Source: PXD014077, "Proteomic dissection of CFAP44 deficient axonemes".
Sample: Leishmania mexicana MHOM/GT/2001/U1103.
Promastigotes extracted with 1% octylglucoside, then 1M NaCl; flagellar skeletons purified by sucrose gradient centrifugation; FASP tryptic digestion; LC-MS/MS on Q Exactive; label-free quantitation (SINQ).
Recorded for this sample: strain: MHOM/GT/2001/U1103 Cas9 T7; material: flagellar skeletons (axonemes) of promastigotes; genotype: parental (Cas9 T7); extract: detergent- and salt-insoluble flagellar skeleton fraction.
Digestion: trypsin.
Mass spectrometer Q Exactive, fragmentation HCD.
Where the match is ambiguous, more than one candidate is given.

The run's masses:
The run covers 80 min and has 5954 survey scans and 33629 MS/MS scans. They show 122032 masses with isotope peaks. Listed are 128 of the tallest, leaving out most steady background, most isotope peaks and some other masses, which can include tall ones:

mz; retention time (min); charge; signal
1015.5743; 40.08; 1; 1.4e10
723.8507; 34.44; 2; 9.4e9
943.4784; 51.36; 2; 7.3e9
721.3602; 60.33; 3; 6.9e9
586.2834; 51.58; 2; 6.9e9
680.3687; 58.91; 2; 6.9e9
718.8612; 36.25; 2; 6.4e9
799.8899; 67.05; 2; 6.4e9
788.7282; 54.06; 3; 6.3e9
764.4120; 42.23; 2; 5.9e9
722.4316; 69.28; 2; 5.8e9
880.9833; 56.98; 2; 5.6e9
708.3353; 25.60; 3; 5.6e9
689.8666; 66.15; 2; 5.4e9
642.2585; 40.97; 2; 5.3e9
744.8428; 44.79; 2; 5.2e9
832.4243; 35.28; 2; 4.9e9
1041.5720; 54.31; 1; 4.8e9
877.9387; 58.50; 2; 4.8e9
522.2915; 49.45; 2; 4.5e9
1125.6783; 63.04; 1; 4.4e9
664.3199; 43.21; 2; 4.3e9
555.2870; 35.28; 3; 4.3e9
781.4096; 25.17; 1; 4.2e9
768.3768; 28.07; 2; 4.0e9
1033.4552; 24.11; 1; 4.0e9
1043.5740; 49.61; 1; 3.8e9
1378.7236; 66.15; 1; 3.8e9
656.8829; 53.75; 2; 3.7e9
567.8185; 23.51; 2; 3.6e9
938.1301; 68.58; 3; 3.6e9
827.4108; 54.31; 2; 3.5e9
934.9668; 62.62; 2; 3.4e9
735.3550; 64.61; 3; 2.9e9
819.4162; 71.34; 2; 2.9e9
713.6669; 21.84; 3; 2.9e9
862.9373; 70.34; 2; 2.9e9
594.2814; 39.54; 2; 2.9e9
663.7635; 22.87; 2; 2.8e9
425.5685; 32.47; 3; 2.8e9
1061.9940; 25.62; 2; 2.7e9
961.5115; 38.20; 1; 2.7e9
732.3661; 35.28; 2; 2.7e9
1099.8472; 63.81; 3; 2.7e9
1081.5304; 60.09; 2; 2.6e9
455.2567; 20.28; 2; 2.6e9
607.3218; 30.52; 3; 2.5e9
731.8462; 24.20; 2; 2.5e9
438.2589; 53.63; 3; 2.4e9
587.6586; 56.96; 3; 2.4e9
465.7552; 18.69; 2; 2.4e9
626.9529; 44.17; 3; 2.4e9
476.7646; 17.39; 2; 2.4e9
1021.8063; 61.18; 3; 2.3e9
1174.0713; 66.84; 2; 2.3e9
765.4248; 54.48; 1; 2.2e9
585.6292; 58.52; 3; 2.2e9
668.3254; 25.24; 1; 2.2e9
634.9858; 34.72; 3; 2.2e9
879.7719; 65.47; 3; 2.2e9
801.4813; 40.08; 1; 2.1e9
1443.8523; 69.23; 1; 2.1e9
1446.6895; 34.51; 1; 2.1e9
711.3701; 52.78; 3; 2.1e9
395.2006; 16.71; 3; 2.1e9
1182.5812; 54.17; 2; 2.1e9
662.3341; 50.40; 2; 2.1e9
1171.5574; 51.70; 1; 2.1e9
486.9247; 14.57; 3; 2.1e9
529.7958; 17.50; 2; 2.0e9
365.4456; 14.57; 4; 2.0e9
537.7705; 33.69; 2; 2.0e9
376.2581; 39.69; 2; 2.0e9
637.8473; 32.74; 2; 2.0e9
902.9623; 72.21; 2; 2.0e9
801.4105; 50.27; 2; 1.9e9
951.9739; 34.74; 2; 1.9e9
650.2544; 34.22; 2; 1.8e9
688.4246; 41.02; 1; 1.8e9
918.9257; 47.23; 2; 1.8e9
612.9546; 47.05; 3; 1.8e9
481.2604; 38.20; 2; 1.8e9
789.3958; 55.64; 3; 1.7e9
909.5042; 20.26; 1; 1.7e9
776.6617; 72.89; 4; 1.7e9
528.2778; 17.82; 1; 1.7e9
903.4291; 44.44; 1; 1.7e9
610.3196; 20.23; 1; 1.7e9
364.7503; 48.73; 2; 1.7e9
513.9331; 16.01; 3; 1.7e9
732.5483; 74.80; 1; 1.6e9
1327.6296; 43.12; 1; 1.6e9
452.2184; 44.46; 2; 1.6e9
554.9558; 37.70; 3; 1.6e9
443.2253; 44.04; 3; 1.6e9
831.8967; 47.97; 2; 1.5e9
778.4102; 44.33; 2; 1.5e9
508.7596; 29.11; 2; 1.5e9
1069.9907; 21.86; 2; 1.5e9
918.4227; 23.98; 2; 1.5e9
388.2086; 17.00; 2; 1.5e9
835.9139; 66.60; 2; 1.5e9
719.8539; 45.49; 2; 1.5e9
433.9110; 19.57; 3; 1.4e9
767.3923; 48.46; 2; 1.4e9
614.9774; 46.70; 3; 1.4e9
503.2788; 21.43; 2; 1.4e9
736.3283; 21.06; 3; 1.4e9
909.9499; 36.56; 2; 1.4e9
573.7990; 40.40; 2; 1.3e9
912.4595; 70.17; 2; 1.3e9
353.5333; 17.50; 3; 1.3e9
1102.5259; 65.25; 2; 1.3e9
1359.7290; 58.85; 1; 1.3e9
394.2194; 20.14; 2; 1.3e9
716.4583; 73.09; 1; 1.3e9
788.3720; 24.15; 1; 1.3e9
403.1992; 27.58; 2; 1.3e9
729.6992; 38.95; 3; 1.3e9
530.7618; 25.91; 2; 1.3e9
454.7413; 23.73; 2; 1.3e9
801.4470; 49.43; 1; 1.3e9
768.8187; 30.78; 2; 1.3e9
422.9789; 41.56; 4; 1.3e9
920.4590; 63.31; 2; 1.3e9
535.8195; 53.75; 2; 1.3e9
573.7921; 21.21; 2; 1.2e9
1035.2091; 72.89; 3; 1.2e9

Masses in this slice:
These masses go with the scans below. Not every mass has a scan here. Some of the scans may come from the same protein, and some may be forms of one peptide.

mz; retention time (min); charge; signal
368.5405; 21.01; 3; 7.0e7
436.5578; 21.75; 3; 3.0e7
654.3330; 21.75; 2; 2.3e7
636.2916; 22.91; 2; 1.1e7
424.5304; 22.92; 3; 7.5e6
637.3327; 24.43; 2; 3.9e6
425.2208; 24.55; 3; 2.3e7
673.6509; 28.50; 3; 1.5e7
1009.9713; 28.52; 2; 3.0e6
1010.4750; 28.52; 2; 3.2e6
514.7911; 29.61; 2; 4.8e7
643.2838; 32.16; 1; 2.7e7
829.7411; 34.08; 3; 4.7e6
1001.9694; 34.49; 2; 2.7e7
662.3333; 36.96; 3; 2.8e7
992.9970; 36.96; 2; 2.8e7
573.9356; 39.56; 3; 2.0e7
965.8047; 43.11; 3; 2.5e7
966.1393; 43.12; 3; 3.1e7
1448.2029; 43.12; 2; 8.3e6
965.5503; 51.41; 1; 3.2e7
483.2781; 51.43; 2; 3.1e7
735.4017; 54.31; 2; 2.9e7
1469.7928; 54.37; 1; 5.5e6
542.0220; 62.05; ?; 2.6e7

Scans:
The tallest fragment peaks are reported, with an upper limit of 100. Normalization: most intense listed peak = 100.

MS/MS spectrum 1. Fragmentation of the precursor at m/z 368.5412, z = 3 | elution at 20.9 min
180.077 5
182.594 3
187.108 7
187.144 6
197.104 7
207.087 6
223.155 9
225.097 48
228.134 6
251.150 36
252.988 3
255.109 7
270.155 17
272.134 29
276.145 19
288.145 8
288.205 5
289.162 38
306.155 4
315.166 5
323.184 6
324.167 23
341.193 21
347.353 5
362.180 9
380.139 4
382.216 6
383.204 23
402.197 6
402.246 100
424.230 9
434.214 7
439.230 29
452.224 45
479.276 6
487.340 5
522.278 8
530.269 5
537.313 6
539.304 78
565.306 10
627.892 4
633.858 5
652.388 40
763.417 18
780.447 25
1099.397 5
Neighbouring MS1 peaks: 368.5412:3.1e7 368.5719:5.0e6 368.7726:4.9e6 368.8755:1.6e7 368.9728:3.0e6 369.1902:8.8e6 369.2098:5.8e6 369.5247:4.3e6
Assignment: HSVQLHLNR
Confidence: 99%
Protein: Uncharacterized protein (LMXM_24_1990, E9AX45)
Identified fragments: 187.108 is int SV, 197.104 is a2, 207.087 is b2-H2O, 223.155 is int LH-CO, 225.097 is b2, 228.134 is int VQ, 251.150 is int LH, 270.155 is y4++, 272.134 is y2-NH3, 289.162 is y2, 306.155 is b3-H2O, 315.166 is int SVQ, 324.167 is b3, 382.216 is y6-NH3++, 402.246 is y3, 424.230 is a4, 434.214 is b4-H2O, 452.224 is b4, 522.278 is y4-NH3, 537.313 is a5, 539.304 is y4, 565.306 is b5, 652.388 is y5, 763.417 is y6-NH3, 780.447 is y6

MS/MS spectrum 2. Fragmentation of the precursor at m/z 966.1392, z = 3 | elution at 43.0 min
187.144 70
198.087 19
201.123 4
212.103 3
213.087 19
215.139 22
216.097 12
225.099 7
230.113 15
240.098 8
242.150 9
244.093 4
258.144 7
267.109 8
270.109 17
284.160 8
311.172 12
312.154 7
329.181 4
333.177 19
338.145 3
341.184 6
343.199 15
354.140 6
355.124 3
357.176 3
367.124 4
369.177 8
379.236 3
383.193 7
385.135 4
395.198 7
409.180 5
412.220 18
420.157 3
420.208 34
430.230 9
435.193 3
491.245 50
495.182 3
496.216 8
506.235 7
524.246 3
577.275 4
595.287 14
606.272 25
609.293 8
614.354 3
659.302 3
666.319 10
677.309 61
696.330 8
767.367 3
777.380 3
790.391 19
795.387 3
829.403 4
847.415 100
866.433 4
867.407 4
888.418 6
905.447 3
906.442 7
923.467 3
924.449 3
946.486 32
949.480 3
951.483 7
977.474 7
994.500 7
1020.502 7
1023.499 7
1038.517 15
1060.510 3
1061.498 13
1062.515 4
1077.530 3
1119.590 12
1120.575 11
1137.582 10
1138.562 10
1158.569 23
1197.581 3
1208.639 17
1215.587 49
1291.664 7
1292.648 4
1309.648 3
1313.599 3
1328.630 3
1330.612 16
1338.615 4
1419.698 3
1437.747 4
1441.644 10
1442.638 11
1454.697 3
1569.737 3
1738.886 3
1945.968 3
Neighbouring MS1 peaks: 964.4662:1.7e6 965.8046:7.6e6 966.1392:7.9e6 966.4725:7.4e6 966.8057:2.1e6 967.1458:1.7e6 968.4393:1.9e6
Assignment: TLQSIAAEHSVATQQDGPDVGIADASGEK with an M+1 precursor
Confidence: 98%
Protein: Uncharacterized protein (LMXM_24_1990, E9AX45)
Identified fragments: 187.144 is a2, 198.087 is int QS-H2O, 201.123 is int SI, 212.103 is int TQ-H2O, 213.087 is int PD, 215.139 is b2, 216.097 is int QS, 225.099 is int HS, 230.113 is int TQ, 242.150 is int LQ, 244.093 is int QD, 258.144 is y2-H2O, 267.109 is int EH, 270.109 is int DGP, 311.172 is int LQS-H2O, 312.154 is int PDV, 329.181 is int LQS, 333.177 is y3, 338.145 is int AEH, 343.199 is b3, 354.140 is int EHS, 357.176 is int GIAD, 369.177 is int GPDV, 385.135 is int DGPD, 409.180 is int AAEH, 412.220 is b4-H2O, 420.208 is y4, 430.230 is b4, 491.245 is y5, 606.272 is y6, 614.354 is b6, 659.302 is y7-H2O, 677.309 is y7, 790.391 is y8, 829.403 is y9-H2O, 847.415 is y9, 946.486 is y10, 951.483 is b9, 1020.502 is b10-H2O, 1038.517 is b10, 1061.498 is y11, 1119.590 is b11-H2O, 1120.575 is b11-NH3, 1137.582 is b11, 1158.569 is y12, 1197.581 is y13-H2O, 1208.639 is b12, 1215.587 is y13, 1291.664 is b13-H2O, 1292.648 is b13-NH3, 1313.599 is y14-NH3, 1330.612 is y14, 1419.698 is b14-H2O, 1437.747 is b14, 1441.644 is y15-NH3, 1442.638 is y15-NH3 isotope

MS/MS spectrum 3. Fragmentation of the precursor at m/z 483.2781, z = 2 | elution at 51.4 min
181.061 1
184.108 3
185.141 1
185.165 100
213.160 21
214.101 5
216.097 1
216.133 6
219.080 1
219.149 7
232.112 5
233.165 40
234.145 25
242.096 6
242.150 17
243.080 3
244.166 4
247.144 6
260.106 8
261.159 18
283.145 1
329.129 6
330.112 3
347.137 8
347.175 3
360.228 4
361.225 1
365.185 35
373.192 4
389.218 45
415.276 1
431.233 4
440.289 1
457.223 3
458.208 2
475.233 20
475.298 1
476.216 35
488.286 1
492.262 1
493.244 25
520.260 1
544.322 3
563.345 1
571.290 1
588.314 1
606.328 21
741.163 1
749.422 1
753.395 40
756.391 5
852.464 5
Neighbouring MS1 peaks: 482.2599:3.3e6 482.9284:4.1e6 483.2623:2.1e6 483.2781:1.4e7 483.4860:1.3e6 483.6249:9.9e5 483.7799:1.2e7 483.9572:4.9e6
Assignment: LVFIQMSK
Confidence: 99%
Protein: Uncharacterized protein (LMXM_24_1990, E9AX45)
Identified fragments: 185.165 is a2, 213.160 is b2, 216.133 is y2-H2O, 219.080 is int MS, 219.149 is int VF-CO, 232.112 is int QM-CO, 233.165 is int FI-CO, 234.145 is y2, 242.150 is int IQ, 247.144 is int VF, 260.106 is int QM, 261.159 is int FI, 329.129 is int QMS-H2O, 347.137 is int QMS, 347.175 is y3-H2O, 360.228 is b3, 365.185 is y3, 373.192 is int IQM, 389.218 is int FIQ, 475.233 is y4-H2O, 476.216 is y4-NH3, 488.286 is int VFIQ, 493.244 is y4, 520.260 is int FIQM, 588.314 is y5-H2O, 606.328 is y5, 753.395 is y6, 852.464 is y7

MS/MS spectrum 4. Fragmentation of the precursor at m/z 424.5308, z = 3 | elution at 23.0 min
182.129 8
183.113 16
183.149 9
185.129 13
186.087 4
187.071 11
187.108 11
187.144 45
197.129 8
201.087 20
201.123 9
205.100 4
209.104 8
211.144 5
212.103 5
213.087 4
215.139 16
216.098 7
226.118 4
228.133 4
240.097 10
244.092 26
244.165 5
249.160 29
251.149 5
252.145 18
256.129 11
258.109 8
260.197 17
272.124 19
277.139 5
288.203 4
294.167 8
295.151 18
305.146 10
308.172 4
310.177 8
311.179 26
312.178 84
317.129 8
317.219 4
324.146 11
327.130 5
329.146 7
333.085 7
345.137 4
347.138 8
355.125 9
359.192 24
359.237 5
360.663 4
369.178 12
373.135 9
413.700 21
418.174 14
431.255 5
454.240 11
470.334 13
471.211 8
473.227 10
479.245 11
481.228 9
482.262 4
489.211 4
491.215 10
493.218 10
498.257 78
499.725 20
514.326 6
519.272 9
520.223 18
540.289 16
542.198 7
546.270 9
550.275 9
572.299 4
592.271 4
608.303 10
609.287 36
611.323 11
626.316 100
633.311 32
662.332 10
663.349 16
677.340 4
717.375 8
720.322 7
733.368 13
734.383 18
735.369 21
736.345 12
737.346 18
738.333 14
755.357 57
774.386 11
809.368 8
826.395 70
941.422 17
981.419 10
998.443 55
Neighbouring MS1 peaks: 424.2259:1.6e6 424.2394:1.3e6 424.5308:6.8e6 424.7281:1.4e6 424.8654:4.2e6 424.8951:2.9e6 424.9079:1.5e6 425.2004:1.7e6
Assignment: SSVGDAEQWHR
Confidence: 99%
Protein: Uncharacterized protein (LMXM_24_1990, E9AX45)
Identified fragments: 187.071 is int DA, 187.108 is int SV, 201.087 is int AE, 240.097 is int EQ-H2O, 244.092 is int GDA, 256.129 is b3-H2O, 258.109 is int EQ, 272.124 is int VGD, 294.167 is y2-H2O, 295.151 is y2-NH3, 305.146 is y4-NH3++, 312.178 is y2, 324.146 is int WH, 329.146 is int AEQ, 369.178 is y5-H2O++, 373.135 is int GDAE, 413.700 is y6++, 471.211 is y7++, 481.228 is y3-NH3, 491.215 is y8-NH3++, 498.257 is y3, 499.725 is y8++, 608.303 is y4-H2O, 609.287 is y4-NH3, 626.316 is y4, 737.346 is y5-H2O, 738.333 is y5-NH3, 755.357 is y5, 809.368 is y6-NH3, 826.395 is y6, 941.422 is y7, 981.419 is y8-NH3, 998.443 is y8

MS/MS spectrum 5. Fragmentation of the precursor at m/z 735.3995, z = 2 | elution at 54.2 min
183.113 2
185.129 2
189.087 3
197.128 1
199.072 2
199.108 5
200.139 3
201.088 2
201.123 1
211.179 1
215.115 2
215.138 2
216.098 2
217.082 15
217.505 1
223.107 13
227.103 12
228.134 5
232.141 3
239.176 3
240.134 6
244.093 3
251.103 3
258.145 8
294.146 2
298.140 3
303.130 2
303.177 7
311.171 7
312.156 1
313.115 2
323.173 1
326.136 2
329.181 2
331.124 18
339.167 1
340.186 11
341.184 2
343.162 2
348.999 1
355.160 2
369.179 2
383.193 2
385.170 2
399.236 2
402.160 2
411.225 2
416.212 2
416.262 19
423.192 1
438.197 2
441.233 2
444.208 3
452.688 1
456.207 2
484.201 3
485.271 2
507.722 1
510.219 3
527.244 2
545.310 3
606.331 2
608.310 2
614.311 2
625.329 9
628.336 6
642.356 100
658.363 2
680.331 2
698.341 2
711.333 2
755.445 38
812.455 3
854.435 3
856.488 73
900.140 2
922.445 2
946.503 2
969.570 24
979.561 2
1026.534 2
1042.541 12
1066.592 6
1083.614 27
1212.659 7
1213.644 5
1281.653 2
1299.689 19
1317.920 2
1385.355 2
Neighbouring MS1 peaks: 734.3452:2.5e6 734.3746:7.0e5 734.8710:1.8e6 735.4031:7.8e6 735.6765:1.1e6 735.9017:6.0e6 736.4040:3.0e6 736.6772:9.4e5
Assignment: AVSENLTLPELAGR
Confidence: 99%
Protein: Uncharacterized protein (LMXM_24_1990, E9AX45)
Identified fragments: 185.129 is int LA, 189.087 is int SE-CO, 197.128 is int LT-H2O, 199.072 is int SE-H2O, 199.108 is int PE-CO, 200.139 is int NL-CO, 215.115 is y2-NH3, 215.138 is int LT, 216.098 is int EN-CO, 217.082 is int SE, 227.103 is int PE, 228.134 is int NL, 232.141 is y2, 240.134 is b3-H2O, 244.093 is int EN, 258.145 is b3, 303.177 is y3, 311.171 is int NLT-H2O, 313.115 is int SEN-H2O, 329.181 is int NLT, 331.124 is int SEN, 340.186 is int LPE, 369.179 is b4-H2O, 399.236 is y4-NH3, 411.225 is int PELA, 416.262 is y4, 441.233 is int TLPE, 444.208 is int SENL, 484.201 is b5-NH3, 614.311 is b6, 625.329 is y6-NH3, 642.356 is y6, 698.341 is b7-NH3, 755.445 is y7, 856.488 is y8, 969.570 is y9, 1066.592 is y10-NH3, 1083.614 is y10, 1212.659 is y11, 1299.689 is y12

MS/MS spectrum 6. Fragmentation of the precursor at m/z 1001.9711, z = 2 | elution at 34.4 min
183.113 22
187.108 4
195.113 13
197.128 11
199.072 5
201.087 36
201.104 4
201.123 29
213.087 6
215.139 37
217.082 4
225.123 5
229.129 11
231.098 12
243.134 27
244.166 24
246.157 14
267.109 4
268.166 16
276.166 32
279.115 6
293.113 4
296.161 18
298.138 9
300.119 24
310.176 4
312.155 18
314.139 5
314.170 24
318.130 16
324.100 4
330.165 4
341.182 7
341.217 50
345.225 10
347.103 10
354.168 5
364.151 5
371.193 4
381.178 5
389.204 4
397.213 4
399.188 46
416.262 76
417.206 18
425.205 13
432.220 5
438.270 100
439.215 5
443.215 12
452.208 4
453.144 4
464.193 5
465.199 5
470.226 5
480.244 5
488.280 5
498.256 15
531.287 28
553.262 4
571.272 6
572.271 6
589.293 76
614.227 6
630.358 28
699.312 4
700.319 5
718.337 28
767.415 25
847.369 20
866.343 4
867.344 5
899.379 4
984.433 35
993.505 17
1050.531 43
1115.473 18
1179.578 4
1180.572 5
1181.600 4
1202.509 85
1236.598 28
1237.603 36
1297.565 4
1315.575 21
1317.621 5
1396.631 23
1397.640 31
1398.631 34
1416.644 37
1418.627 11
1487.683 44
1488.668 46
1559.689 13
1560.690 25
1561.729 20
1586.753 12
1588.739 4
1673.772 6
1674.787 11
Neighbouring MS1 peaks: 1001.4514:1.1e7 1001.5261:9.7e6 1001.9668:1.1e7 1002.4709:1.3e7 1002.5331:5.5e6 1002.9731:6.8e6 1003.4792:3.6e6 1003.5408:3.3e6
Assignment: VTESVATISMHEEPSETR
Confidence: 99%
Protein: Flagellar attachment zone protein 1 conserved domain-containing protein (LMXM_25_1060, E9AXI5)
Identified fragments: 183.113 is b2-H2O, 201.123 is b2, 276.166 is y2, 300.119 is int TES-H2O, 312.155 is b3-H2O, 318.130 is int TES, 330.165 is b3, 399.188 is b4-H2O, 498.256 is b5-H2O, 571.272 is y5-H2O, 572.271 is y5-NH3, 589.293 is y5, 700.319 is y6-H2O, 718.337 is y6, 847.369 is y7, 984.433 is y8, 1115.473 is y9, 1202.509 is y10, 1297.565 is y11-H2O, 1315.575 is y11, 1396.631 is b13-H2O, 1397.640 is b13-H2O isotope, 1398.631 is y12-H2O, 1416.644 is y12, 1487.683 is y13, 1586.753 is y14, 1673.772 is y15, 1674.787 is y15 isotope

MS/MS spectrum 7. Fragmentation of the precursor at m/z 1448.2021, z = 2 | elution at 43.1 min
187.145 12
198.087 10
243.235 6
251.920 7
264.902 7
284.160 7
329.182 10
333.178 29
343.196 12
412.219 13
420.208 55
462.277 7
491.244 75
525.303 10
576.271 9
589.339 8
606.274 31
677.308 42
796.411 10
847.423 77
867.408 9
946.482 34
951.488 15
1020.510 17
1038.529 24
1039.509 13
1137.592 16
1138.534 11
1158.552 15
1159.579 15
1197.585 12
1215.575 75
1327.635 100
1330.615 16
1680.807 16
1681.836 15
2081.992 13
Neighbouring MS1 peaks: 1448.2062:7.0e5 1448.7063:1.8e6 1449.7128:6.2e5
Assignment: TLQSIAAEHSVATQQDGPDVGIADASGEK
Confidence: 99%
Protein: Uncharacterized protein (LMXM_24_1990, E9AX45)
Identified fragments: 187.145 is a2, 329.182 is int LQS, 333.178 is y3, 343.196 is b3, 412.219 is b4-H2O, 420.208 is y4, 491.244 is y5, 525.303 is b5-H2O, 606.274 is y6, 677.308 is y7, 796.411 is b8-H2O, 847.423 is y9, 946.482 is y10, 951.488 is b9, 1020.510 is b10-H2O, 1038.529 is b10, 1137.592 is b11, 1158.552 is y12, 1197.585 is y13-H2O, 1215.575 is y13, 1330.615 is y14, 1680.807 is b16, 2081.992 is y21

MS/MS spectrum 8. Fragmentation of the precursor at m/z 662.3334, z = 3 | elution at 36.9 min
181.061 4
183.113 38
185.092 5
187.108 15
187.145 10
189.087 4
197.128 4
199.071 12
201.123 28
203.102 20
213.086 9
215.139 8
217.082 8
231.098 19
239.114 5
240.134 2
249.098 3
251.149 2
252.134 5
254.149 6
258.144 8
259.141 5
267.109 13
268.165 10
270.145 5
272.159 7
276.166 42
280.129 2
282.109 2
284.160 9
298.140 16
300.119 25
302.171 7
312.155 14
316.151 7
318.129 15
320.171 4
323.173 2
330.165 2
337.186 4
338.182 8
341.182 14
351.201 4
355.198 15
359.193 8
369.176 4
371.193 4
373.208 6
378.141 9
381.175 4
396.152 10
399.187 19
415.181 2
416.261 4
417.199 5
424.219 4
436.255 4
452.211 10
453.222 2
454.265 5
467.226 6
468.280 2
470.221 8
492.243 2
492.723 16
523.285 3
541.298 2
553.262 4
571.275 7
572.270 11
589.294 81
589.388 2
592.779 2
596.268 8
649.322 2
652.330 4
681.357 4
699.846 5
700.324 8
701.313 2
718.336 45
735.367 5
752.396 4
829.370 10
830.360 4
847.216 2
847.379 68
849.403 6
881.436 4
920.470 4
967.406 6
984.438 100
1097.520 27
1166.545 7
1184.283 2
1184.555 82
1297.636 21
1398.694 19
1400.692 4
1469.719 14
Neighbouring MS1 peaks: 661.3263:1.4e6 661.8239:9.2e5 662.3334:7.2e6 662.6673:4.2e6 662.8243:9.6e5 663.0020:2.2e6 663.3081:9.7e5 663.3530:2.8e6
Assignment: VTESVATISIHEEPSETR
Confidence: 99%
Protein: Flagellar attachment zone protein 1 conserved domain-containing protein (LMXM_25_1060, E9AXI5)
Identified fragments: 183.113 is b2-H2O, 185.092 is int PS, 187.108 is int SV, 187.145 is int TI-CO, 189.087 is int ES-CO, 197.128 is int TI-H2O, 199.071 is int ES-H2O, 201.123 is b2, 203.102 is int TE-CO, 213.086 is int TE-H2O, 215.139 is int TI, 217.082 is int ES, 231.098 is int TE, 239.114 is int HE-CO, 240.134 is int SVA-H2O, 249.098 is int HE-H2O, 251.149 is int IH, 254.149 is int VAT-H2O, 258.144 is int SVA, 259.141 is y2-NH3, 267.109 is int HE, 272.159 is int VAT, 276.166 is y2, 298.140 is int ESV-H2O, 300.119 is int TES-H2O, 302.171 is a3, 312.155 is b3-H2O, 316.151 is int ESV, 318.129 is int TES, 320.171 is int SIH-H2O, 330.165 is b3, 338.182 is int SIH, 359.193 is int SVAT, 373.208 is int ATIS, 378.141 is int HEE-H2O, 396.152 is int HEE, 399.187 is b4-H2O, 415.181 is int PSET, 417.199 is b4, 467.226 is int SIHE, 492.243 is y4, 492.723 is y8++, 572.270 is y5-NH3, 589.294 is y5, 592.779 is y10++, 649.322 is y11++, 699.846 is y12++, 700.324 is y6-H2O, 701.313 is y6-NH3, 718.336 is y6, 735.367 is y13++, 829.370 is y7-H2O, 830.360 is y7-NH3, 847.379 is y7, 967.406 is y8-NH3, 984.438 is y8, 1097.520 is y9, 1166.545 is y10-H2O, 1184.555 is y10, 1297.636 is y11, 1398.694 is y12, 1469.719 is y13

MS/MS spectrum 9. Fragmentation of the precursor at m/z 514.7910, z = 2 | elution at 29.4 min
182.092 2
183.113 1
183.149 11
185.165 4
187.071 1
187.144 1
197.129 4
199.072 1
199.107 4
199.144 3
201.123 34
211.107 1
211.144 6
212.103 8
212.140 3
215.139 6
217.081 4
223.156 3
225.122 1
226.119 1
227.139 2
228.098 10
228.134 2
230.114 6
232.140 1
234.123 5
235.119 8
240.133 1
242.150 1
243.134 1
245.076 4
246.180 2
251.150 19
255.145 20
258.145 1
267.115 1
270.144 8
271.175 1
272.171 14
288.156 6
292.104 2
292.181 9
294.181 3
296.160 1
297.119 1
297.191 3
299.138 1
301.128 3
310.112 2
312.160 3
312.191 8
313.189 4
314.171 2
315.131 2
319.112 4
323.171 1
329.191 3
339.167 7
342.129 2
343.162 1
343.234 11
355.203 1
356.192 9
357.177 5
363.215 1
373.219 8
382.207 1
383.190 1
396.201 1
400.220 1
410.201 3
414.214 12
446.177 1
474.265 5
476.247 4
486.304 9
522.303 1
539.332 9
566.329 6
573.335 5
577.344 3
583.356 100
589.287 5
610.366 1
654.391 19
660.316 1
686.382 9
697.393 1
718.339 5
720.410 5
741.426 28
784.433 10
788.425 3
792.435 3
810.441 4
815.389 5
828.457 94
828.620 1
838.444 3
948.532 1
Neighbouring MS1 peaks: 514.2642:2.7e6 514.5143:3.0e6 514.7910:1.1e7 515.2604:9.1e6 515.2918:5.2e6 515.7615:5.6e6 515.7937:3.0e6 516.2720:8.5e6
Assignment: SLSSAPITPR
Confidence: 99%
Protein: Flagellar attachment zone protein 1 conserved domain-containing protein (LMXM_25_1060, E9AXI5)
Identified fragments: 183.113 is b2-H2O, 183.149 is int PI-CO, 187.144 is int IT-CO, 197.129 is int IT-H2O, 199.107 is int TP, 201.123 is b2, 211.144 is int PI, 215.139 is int IT, 255.145 is y2-NH3, 270.144 is b3-H2O, 272.171 is y2, 288.156 is b3, 292.181 is y5++, 294.181 is int PIT-H2O, 312.191 is int PIT, 343.162 is int SSAP, 356.192 is y3-NH3, 357.177 is b4-H2O, 373.219 is y3, 486.304 is y4, 566.329 is y5-NH3, 583.356 is y5, 654.391 is y6, 741.426 is y7, 810.441 is y8-H2O, 828.457 is y8

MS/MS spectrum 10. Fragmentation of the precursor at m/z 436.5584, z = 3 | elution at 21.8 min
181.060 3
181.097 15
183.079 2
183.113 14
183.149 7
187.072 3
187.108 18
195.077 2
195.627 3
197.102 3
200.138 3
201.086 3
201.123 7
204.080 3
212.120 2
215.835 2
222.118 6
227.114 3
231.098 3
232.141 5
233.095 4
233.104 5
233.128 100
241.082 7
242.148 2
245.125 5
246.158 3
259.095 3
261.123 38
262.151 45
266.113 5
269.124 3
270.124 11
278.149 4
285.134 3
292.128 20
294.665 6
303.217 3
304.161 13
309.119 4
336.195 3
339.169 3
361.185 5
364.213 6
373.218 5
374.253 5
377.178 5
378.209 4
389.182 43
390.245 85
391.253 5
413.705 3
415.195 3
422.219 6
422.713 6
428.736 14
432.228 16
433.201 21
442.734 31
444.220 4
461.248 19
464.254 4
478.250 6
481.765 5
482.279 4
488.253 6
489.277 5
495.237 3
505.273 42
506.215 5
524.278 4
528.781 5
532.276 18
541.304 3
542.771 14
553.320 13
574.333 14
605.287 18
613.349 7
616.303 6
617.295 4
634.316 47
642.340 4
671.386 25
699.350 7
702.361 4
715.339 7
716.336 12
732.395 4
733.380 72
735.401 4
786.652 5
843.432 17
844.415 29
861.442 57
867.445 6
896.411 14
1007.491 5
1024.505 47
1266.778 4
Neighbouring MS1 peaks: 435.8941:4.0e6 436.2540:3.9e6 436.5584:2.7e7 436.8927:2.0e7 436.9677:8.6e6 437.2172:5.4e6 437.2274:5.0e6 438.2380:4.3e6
Assignment: SVPYQVEDSRK
Confidence: 99%
Protein: Flagellar attachment zone protein 1 conserved domain-containing protein (LMXM_25_1060, E9AXI5)
Identified fragments: 187.108 is b2, 195.627 is y3++, 303.217 is y2, 373.218 is y3-NH3, 389.182 is int PYQ, 390.245 is y3, 422.219 is y7-H2O++, 422.713 is y7-NH3++, 488.253 is y4-NH3, 505.273 is y4, 616.303 is y5-H2O, 617.295 is y5-NH3, 634.316 is y5, 733.380 is y6, 843.432 is y7-H2O, 844.415 is y7-NH3, 861.442 is y7, 1007.491 is y8-NH3, 1024.505 is y8

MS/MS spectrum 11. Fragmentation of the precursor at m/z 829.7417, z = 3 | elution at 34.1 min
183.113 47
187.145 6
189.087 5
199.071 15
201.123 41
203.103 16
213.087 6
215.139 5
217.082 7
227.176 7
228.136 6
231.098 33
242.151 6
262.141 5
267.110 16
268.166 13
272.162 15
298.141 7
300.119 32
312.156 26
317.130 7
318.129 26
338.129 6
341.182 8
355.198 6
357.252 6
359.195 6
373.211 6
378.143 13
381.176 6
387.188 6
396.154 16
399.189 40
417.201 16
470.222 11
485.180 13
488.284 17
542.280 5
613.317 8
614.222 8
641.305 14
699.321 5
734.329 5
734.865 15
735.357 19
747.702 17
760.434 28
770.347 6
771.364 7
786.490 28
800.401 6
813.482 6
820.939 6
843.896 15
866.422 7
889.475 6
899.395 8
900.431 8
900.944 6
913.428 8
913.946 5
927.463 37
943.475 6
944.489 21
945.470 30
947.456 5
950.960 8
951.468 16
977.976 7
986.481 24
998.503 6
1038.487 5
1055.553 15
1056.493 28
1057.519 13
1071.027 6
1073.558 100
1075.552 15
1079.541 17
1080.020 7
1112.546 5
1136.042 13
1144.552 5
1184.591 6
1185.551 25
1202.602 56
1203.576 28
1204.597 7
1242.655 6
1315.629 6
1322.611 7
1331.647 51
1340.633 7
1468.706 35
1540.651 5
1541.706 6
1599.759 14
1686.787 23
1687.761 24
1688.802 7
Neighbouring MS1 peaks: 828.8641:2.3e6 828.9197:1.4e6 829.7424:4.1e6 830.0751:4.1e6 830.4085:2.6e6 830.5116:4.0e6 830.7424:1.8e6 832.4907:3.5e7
Compared with scan 6, the neutral mass is about 484.28 Da heavier. Shared peaks include scan 6's b2. Shifted by that mass: that scan's y2 to 760.434 (y6 here), y5 to 1073.558 (y9 here), y6 to 1202.602 (y10 here), y7 to 1331.647 (y11 here), y8 to 1468.706 (y12 here).
Assignment: VTESVATISMHEEPSETRQIDK
Confidence: 99%
Protein: Flagellar attachment zone protein 1 conserved domain-containing protein (LMXM_25_1060, E9AXI5)
Identified fragments: 183.113 is b2-H2O, 187.145 is int TI-CO, 189.087 is int ES-CO, 199.071 is int ES-H2O, 201.123 is b2, 203.103 is int TE-CO, 213.087 is int TE-H2O, 215.139 is int TI, 217.082 is int ES, 231.098 is int TE, 242.151 is int QI, 262.141 is y2, 267.110 is int HE, 272.162 is int VAT, 300.119 is int TES-H2O, 312.156 is b3-H2O, 318.129 is int TES, 359.195 is int SVAT, 373.211 is int ATIS, 378.143 is int HEE-H2O, 387.188 is int ESVA, 396.154 is int HEE, 399.189 is b4-H2O, 417.201 is b4, 485.180 is int SMHE, 734.865 is y12++, 760.434 is y6, 843.896 is y14++, 889.475 is y7, 900.431 is y15++, 950.960 is y16++, 951.468 is y16++ isotope, 977.976 is y17-NH3++, 986.481 is y17++, 1055.553 is y9-H2O, 1071.027 is y19-NH3++, 1073.558 is y9, 1079.541 is y19++, 1184.591 is y10-H2O, 1202.602 is y10, 1331.647 is y11, 1468.706 is y12, 1599.759 is y13, 1686.787 is y14

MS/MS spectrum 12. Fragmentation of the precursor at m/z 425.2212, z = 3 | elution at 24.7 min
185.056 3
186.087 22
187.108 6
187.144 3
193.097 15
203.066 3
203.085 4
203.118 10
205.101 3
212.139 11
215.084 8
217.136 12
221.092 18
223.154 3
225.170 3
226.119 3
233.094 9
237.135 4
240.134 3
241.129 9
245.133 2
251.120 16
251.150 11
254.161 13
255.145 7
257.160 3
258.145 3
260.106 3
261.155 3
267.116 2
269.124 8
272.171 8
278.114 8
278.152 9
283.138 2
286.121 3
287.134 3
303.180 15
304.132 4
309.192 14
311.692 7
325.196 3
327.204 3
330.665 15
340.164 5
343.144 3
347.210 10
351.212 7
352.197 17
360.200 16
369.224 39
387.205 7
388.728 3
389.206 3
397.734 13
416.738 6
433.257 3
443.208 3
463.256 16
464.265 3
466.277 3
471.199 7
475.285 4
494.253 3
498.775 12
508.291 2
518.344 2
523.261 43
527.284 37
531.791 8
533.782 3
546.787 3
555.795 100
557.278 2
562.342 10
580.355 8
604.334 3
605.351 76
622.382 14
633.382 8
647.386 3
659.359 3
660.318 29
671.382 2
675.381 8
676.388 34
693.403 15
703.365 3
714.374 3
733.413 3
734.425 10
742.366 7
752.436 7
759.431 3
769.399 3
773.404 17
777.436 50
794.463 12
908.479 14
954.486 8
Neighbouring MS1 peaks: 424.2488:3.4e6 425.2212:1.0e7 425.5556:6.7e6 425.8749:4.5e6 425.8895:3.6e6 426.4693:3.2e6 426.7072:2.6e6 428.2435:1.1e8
Assignment: YGGAMTAPRPPR
Confidence: 99%
Protein: Uncharacterized protein (LMXM_24_1990, E9AX45)
Identified fragments: 186.087 is int GGA, 193.097 is a2, 203.085 is int AM, 205.101 is int MT-CO, 215.084 is int MT-H2O, 221.092 is b2, 233.094 is int MT, 254.161 is y2-H2O, 255.145 is y2-NH3, 260.106 is b3-H2O, 272.171 is y2, 278.114 is b3, 286.121 is int AMT-H2O, 303.180 is y5-NH3++, 304.132 is int AMT, 311.692 is y5++, 325.196 is int APR, 347.210 is y6++, 351.212 is y3-H2O, 352.197 is y3-NH3, 369.224 is y3, 388.728 is y7-H2O++, 397.734 is y7++, 463.256 is y8++, 498.775 is y9++, 527.284 is y10++, 546.787 is y11-H2O++, 555.795 is y11++, 605.351 is y5-NH3, 622.382 is y5, 676.388 is y6-NH3, 777.436 is y7-NH3, 794.463 is y7, 908.479 is y8-NH3

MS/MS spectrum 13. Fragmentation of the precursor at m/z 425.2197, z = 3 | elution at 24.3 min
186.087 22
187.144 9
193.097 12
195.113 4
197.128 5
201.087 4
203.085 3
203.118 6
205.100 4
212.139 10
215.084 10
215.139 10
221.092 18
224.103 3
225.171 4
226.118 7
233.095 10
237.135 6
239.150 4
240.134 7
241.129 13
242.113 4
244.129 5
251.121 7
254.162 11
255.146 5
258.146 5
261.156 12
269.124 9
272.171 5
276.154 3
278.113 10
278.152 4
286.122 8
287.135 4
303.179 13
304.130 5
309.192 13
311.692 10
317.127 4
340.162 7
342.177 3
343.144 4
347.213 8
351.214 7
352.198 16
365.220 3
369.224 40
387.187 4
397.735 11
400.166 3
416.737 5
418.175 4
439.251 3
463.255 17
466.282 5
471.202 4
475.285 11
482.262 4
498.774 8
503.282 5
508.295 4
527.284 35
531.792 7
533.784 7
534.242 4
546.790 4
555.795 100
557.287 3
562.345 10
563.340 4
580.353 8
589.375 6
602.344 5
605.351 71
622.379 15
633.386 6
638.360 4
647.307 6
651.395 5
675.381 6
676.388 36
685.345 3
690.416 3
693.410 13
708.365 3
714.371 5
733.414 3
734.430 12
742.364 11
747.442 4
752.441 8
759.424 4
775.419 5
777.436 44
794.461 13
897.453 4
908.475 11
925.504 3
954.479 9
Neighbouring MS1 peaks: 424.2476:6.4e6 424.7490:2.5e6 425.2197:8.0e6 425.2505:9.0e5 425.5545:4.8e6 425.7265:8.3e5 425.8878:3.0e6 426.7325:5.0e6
Same precursor as scan 12 and at about the same time. Shared peaks include that scan's y5++, y6++, y7, y7++, y8++, y9++, y10++ and y11++.
Assignment: YGGAMTAPRPPR
Confidence: 99%
Protein: Uncharacterized protein (LMXM_24_1990, E9AX45)
Identified fragments: 186.087 is int GGA, 193.097 is a2, 195.113 is int PP, 203.085 is int AM, 205.100 is int MT-CO, 215.084 is int MT-H2O, 221.092 is b2, 233.095 is int MT, 254.162 is y2-H2O, 255.146 is y2-NH3, 272.171 is y2, 278.113 is b3, 286.122 is int AMT-H2O, 303.179 is y5-NH3++, 304.130 is int AMT, 311.692 is y5++, 317.127 is int GGAM, 347.213 is y6++, 351.214 is y3-H2O, 352.198 is y3-NH3, 369.224 is y3, 397.735 is y7++, 463.255 is y8++, 498.774 is y9++, 508.295 is y4-NH3, 527.284 is y10++, 546.790 is y11-H2O++, 555.795 is y11++, 605.351 is y5-NH3, 622.379 is y5, 676.388 is y6-NH3, 693.410 is y6, 777.436 is y7-NH3, 794.461 is y7, 908.475 is y8-NH3, 925.504 is y8

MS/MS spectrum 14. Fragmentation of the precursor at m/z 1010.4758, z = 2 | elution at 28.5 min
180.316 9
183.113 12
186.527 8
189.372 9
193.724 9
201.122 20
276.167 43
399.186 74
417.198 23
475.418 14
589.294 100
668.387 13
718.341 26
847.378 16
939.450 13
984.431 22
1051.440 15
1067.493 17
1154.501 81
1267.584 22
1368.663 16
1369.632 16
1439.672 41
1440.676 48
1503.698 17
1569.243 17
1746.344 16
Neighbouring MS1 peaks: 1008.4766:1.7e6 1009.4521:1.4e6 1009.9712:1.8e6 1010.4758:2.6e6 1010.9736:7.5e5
Assignment: VTESVATISM[+15.9949]HEEPSETR with an M+1 precursor
Confidence: 90%
Protein: Flagellar attachment zone protein 1 conserved domain-containing protein (LMXM_25_1060, E9AXI5)
Identified fragments: 183.113 is b2-H2O, 201.122 is b2, 276.167 is y2, 399.186 is b4-H2O, 417.198 is b4, 589.294 is y5, 718.341 is y6, 847.378 is y7, 984.431 is y8, 1154.501 is y10-CH4SO, 1267.584 is y11-CH4SO, 1439.672 is y13-CH4SO, 1440.676 is y13-CH4SO isotope, 1503.698 is y13

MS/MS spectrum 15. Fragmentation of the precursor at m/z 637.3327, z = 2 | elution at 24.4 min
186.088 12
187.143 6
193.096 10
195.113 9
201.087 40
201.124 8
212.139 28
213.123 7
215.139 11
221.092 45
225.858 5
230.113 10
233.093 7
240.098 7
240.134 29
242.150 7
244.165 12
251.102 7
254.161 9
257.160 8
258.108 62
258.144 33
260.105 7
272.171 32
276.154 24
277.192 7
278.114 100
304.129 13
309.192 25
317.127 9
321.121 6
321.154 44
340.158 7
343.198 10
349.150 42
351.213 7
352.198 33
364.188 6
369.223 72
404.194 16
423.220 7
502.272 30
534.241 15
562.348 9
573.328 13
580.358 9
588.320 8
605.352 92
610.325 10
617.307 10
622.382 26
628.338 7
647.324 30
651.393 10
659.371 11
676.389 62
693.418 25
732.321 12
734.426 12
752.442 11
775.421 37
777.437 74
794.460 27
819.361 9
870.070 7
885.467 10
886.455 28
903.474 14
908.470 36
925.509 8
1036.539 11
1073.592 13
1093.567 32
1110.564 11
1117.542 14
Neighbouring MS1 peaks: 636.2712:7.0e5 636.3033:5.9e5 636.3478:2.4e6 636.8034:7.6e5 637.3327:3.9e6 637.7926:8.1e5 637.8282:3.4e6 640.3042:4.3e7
Same neutral mass as scan 12, in a different charge state and at about the same time. Shared peaks include scan 12's b2, b3, y2, y3, y5 and y7.
Assignment: YGGAMTAPRPPR
Confidence: 90%
Protein: Uncharacterized protein (LMXM_24_1990, E9AX45)
Identified fragments: 186.088 is int GGA, 193.096 is a2, 195.113 is int PP, 221.092 is b2, 233.093 is int MT, 254.161 is y2-H2O, 260.105 is b3-H2O, 272.171 is y2, 278.114 is b3, 317.127 is int GGAM, 321.154 is a4, 349.150 is b4, 351.213 is y3-H2O, 352.198 is y3-NH3, 369.223 is y3, 605.352 is y5-NH3, 622.382 is y5, 676.389 is y6-NH3, 693.418 is y6, 777.437 is y7-NH3, 794.460 is y7, 908.470 is y8-NH3, 925.509 is y8, 1036.539 is y10-NH3, 1093.567 is y11-NH3, 1110.564 is y11

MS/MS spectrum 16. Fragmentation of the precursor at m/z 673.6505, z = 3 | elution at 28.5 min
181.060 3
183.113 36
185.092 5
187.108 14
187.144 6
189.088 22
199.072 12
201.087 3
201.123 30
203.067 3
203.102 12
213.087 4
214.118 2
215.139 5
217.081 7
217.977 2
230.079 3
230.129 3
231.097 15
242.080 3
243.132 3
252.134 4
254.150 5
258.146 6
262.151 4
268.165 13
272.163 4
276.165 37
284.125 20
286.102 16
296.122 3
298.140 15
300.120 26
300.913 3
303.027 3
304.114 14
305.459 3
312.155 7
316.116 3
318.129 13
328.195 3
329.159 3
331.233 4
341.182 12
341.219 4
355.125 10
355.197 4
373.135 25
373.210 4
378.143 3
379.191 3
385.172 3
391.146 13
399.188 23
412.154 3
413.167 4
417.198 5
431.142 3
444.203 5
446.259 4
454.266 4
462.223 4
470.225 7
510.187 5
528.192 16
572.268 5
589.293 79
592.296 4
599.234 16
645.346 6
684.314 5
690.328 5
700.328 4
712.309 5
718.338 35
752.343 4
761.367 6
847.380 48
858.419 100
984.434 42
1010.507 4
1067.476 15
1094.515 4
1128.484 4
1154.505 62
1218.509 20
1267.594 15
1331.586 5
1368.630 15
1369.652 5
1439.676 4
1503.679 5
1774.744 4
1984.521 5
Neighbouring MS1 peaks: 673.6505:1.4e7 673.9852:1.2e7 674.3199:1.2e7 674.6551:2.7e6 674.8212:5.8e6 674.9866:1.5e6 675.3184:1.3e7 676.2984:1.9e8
Relative to scan 6, this peptide measures about 16.00 Da heavier. Recurring here: that scan's b2, y2, y5, y6, y7 and y8. Shifted by that mass: scan 6's y10 to 1218.509, y11 to 1331.586, y13 to 1503.679.
Assignment: VTESVATISM[+15.9949]HEEPSETR
Confidence: 99%
Protein: Flagellar attachment zone protein 1 conserved domain-containing protein (LMXM_25_1060, E9AXI5)
Identified fragments: 183.113 is b2-H2O, 201.123 is b2, 254.150 is int VAT-H2O, 258.146 is int SVA, 272.163 is int VAT, 276.165 is y2, 300.120 is int TES-H2O, 312.155 is b3-H2O, 318.129 is int TES, 373.210 is int ATIS, 399.188 is b4-H2O, 417.198 is b4, 572.268 is y5-NH3, 589.293 is y5, 700.328 is y6-H2O, 718.338 is y6, 752.343 is y13++, 847.380 is y7, 984.434 is y8, 1067.476 is y9-CH4SO, 1154.505 is y10-CH4SO, 1218.509 is y10, 1267.594 is y11-CH4SO, 1331.586 is y11, 1368.630 is y12-CH4SO, 1439.676 is y13-CH4SO, 1503.679 is y13

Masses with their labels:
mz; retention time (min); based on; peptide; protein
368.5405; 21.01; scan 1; HSVQLHLNR; Uncharacterized protein (E9AX45)
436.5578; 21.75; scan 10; SVPYQVEDSRK; Flagellar attachment zone protein 1 conserved domain-containing protein (E9AXI5)
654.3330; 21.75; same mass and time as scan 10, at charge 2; SVPYQVEDSRK; Flagellar attachment zone protein 1 conserved domain-containing protein (E9AXI5)
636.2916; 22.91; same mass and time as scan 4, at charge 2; SSVGDAEQWHR; Uncharacterized protein (E9AX45)
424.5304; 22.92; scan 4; SSVGDAEQWHR; Uncharacterized protein (E9AX45)
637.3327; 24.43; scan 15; YGGAMTAPRPPR; Uncharacterized protein (E9AX45)
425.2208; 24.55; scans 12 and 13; YGGAMTAPRPPR; Uncharacterized protein (E9AX45)
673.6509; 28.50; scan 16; VTESVATISM[+15.9949]HEEPSETR; Flagellar attachment zone protein 1 conserved domain-containing protein (E9AXI5)
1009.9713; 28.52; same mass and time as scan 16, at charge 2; VTESVATISM[+15.9949]HEEPSETR; Flagellar attachment zone protein 1 conserved domain-containing protein (E9AXI5)
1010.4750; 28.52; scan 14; VTESVATISM[+15.9949]HEEPSETR with an M+1 precursor; Flagellar attachment zone protein 1 conserved domain-containing protein (E9AXI5)
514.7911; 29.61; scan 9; SLSSAPITPR; Flagellar attachment zone protein 1 conserved domain-containing protein (E9AXI5)
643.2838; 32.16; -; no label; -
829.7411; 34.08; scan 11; VTESVATISMHEEPSETRQIDK; Flagellar attachment zone protein 1 conserved domain-containing protein (E9AXI5)
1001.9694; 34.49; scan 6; VTESVATISMHEEPSETR; Flagellar attachment zone protein 1 conserved domain-containing protein (E9AXI5)
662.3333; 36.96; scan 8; VTESVATISIHEEPSETR; Flagellar attachment zone protein 1 conserved domain-containing protein (E9AXI5)
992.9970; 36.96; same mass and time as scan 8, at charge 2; VTESVATISIHEEPSETR; Flagellar attachment zone protein 1 conserved domain-containing protein (E9AXI5)
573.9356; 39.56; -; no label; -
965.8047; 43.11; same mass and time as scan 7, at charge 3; TLQSIAAEHSVATQQDGPDVGIADASGEK; Uncharacterized protein (E9AX45)
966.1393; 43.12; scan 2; TLQSIAAEHSVATQQDGPDVGIADASGEK with an M+1 precursor; Uncharacterized protein (E9AX45)
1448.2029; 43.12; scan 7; TLQSIAAEHSVATQQDGPDVGIADASGEK; Uncharacterized protein (E9AX45)
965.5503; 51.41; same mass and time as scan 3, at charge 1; LVFIQMSK; Uncharacterized protein (E9AX45)
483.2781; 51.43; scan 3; LVFIQMSK; Uncharacterized protein (E9AX45)
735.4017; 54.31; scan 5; AVSENLTLPELAGR; Uncharacterized protein (E9AX45)
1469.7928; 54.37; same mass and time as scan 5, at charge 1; AVSENLTLPELAGR; Uncharacterized protein (E9AX45)
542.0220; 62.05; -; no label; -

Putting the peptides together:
- Scans 1, 2, 3, 4, 5, 7, 12, 13 and 15: 6 peptides of Uncharacterized protein (LMXM_24_1990, E9AX45). These scans cover residues 224-252, 255-265, 303-323 and 327-348 of its 352 residues.
- Scans 6, 8, 9, 10, 11, 14 and 16: 5 peptides of Flagellar attachment zone protein 1 conserved domain-containing protein (LMXM_25_1060, E9AXI5). These scans cover residues 70-87, 92-109, 202-223, 388-398 and 454-463 of its 937 residues.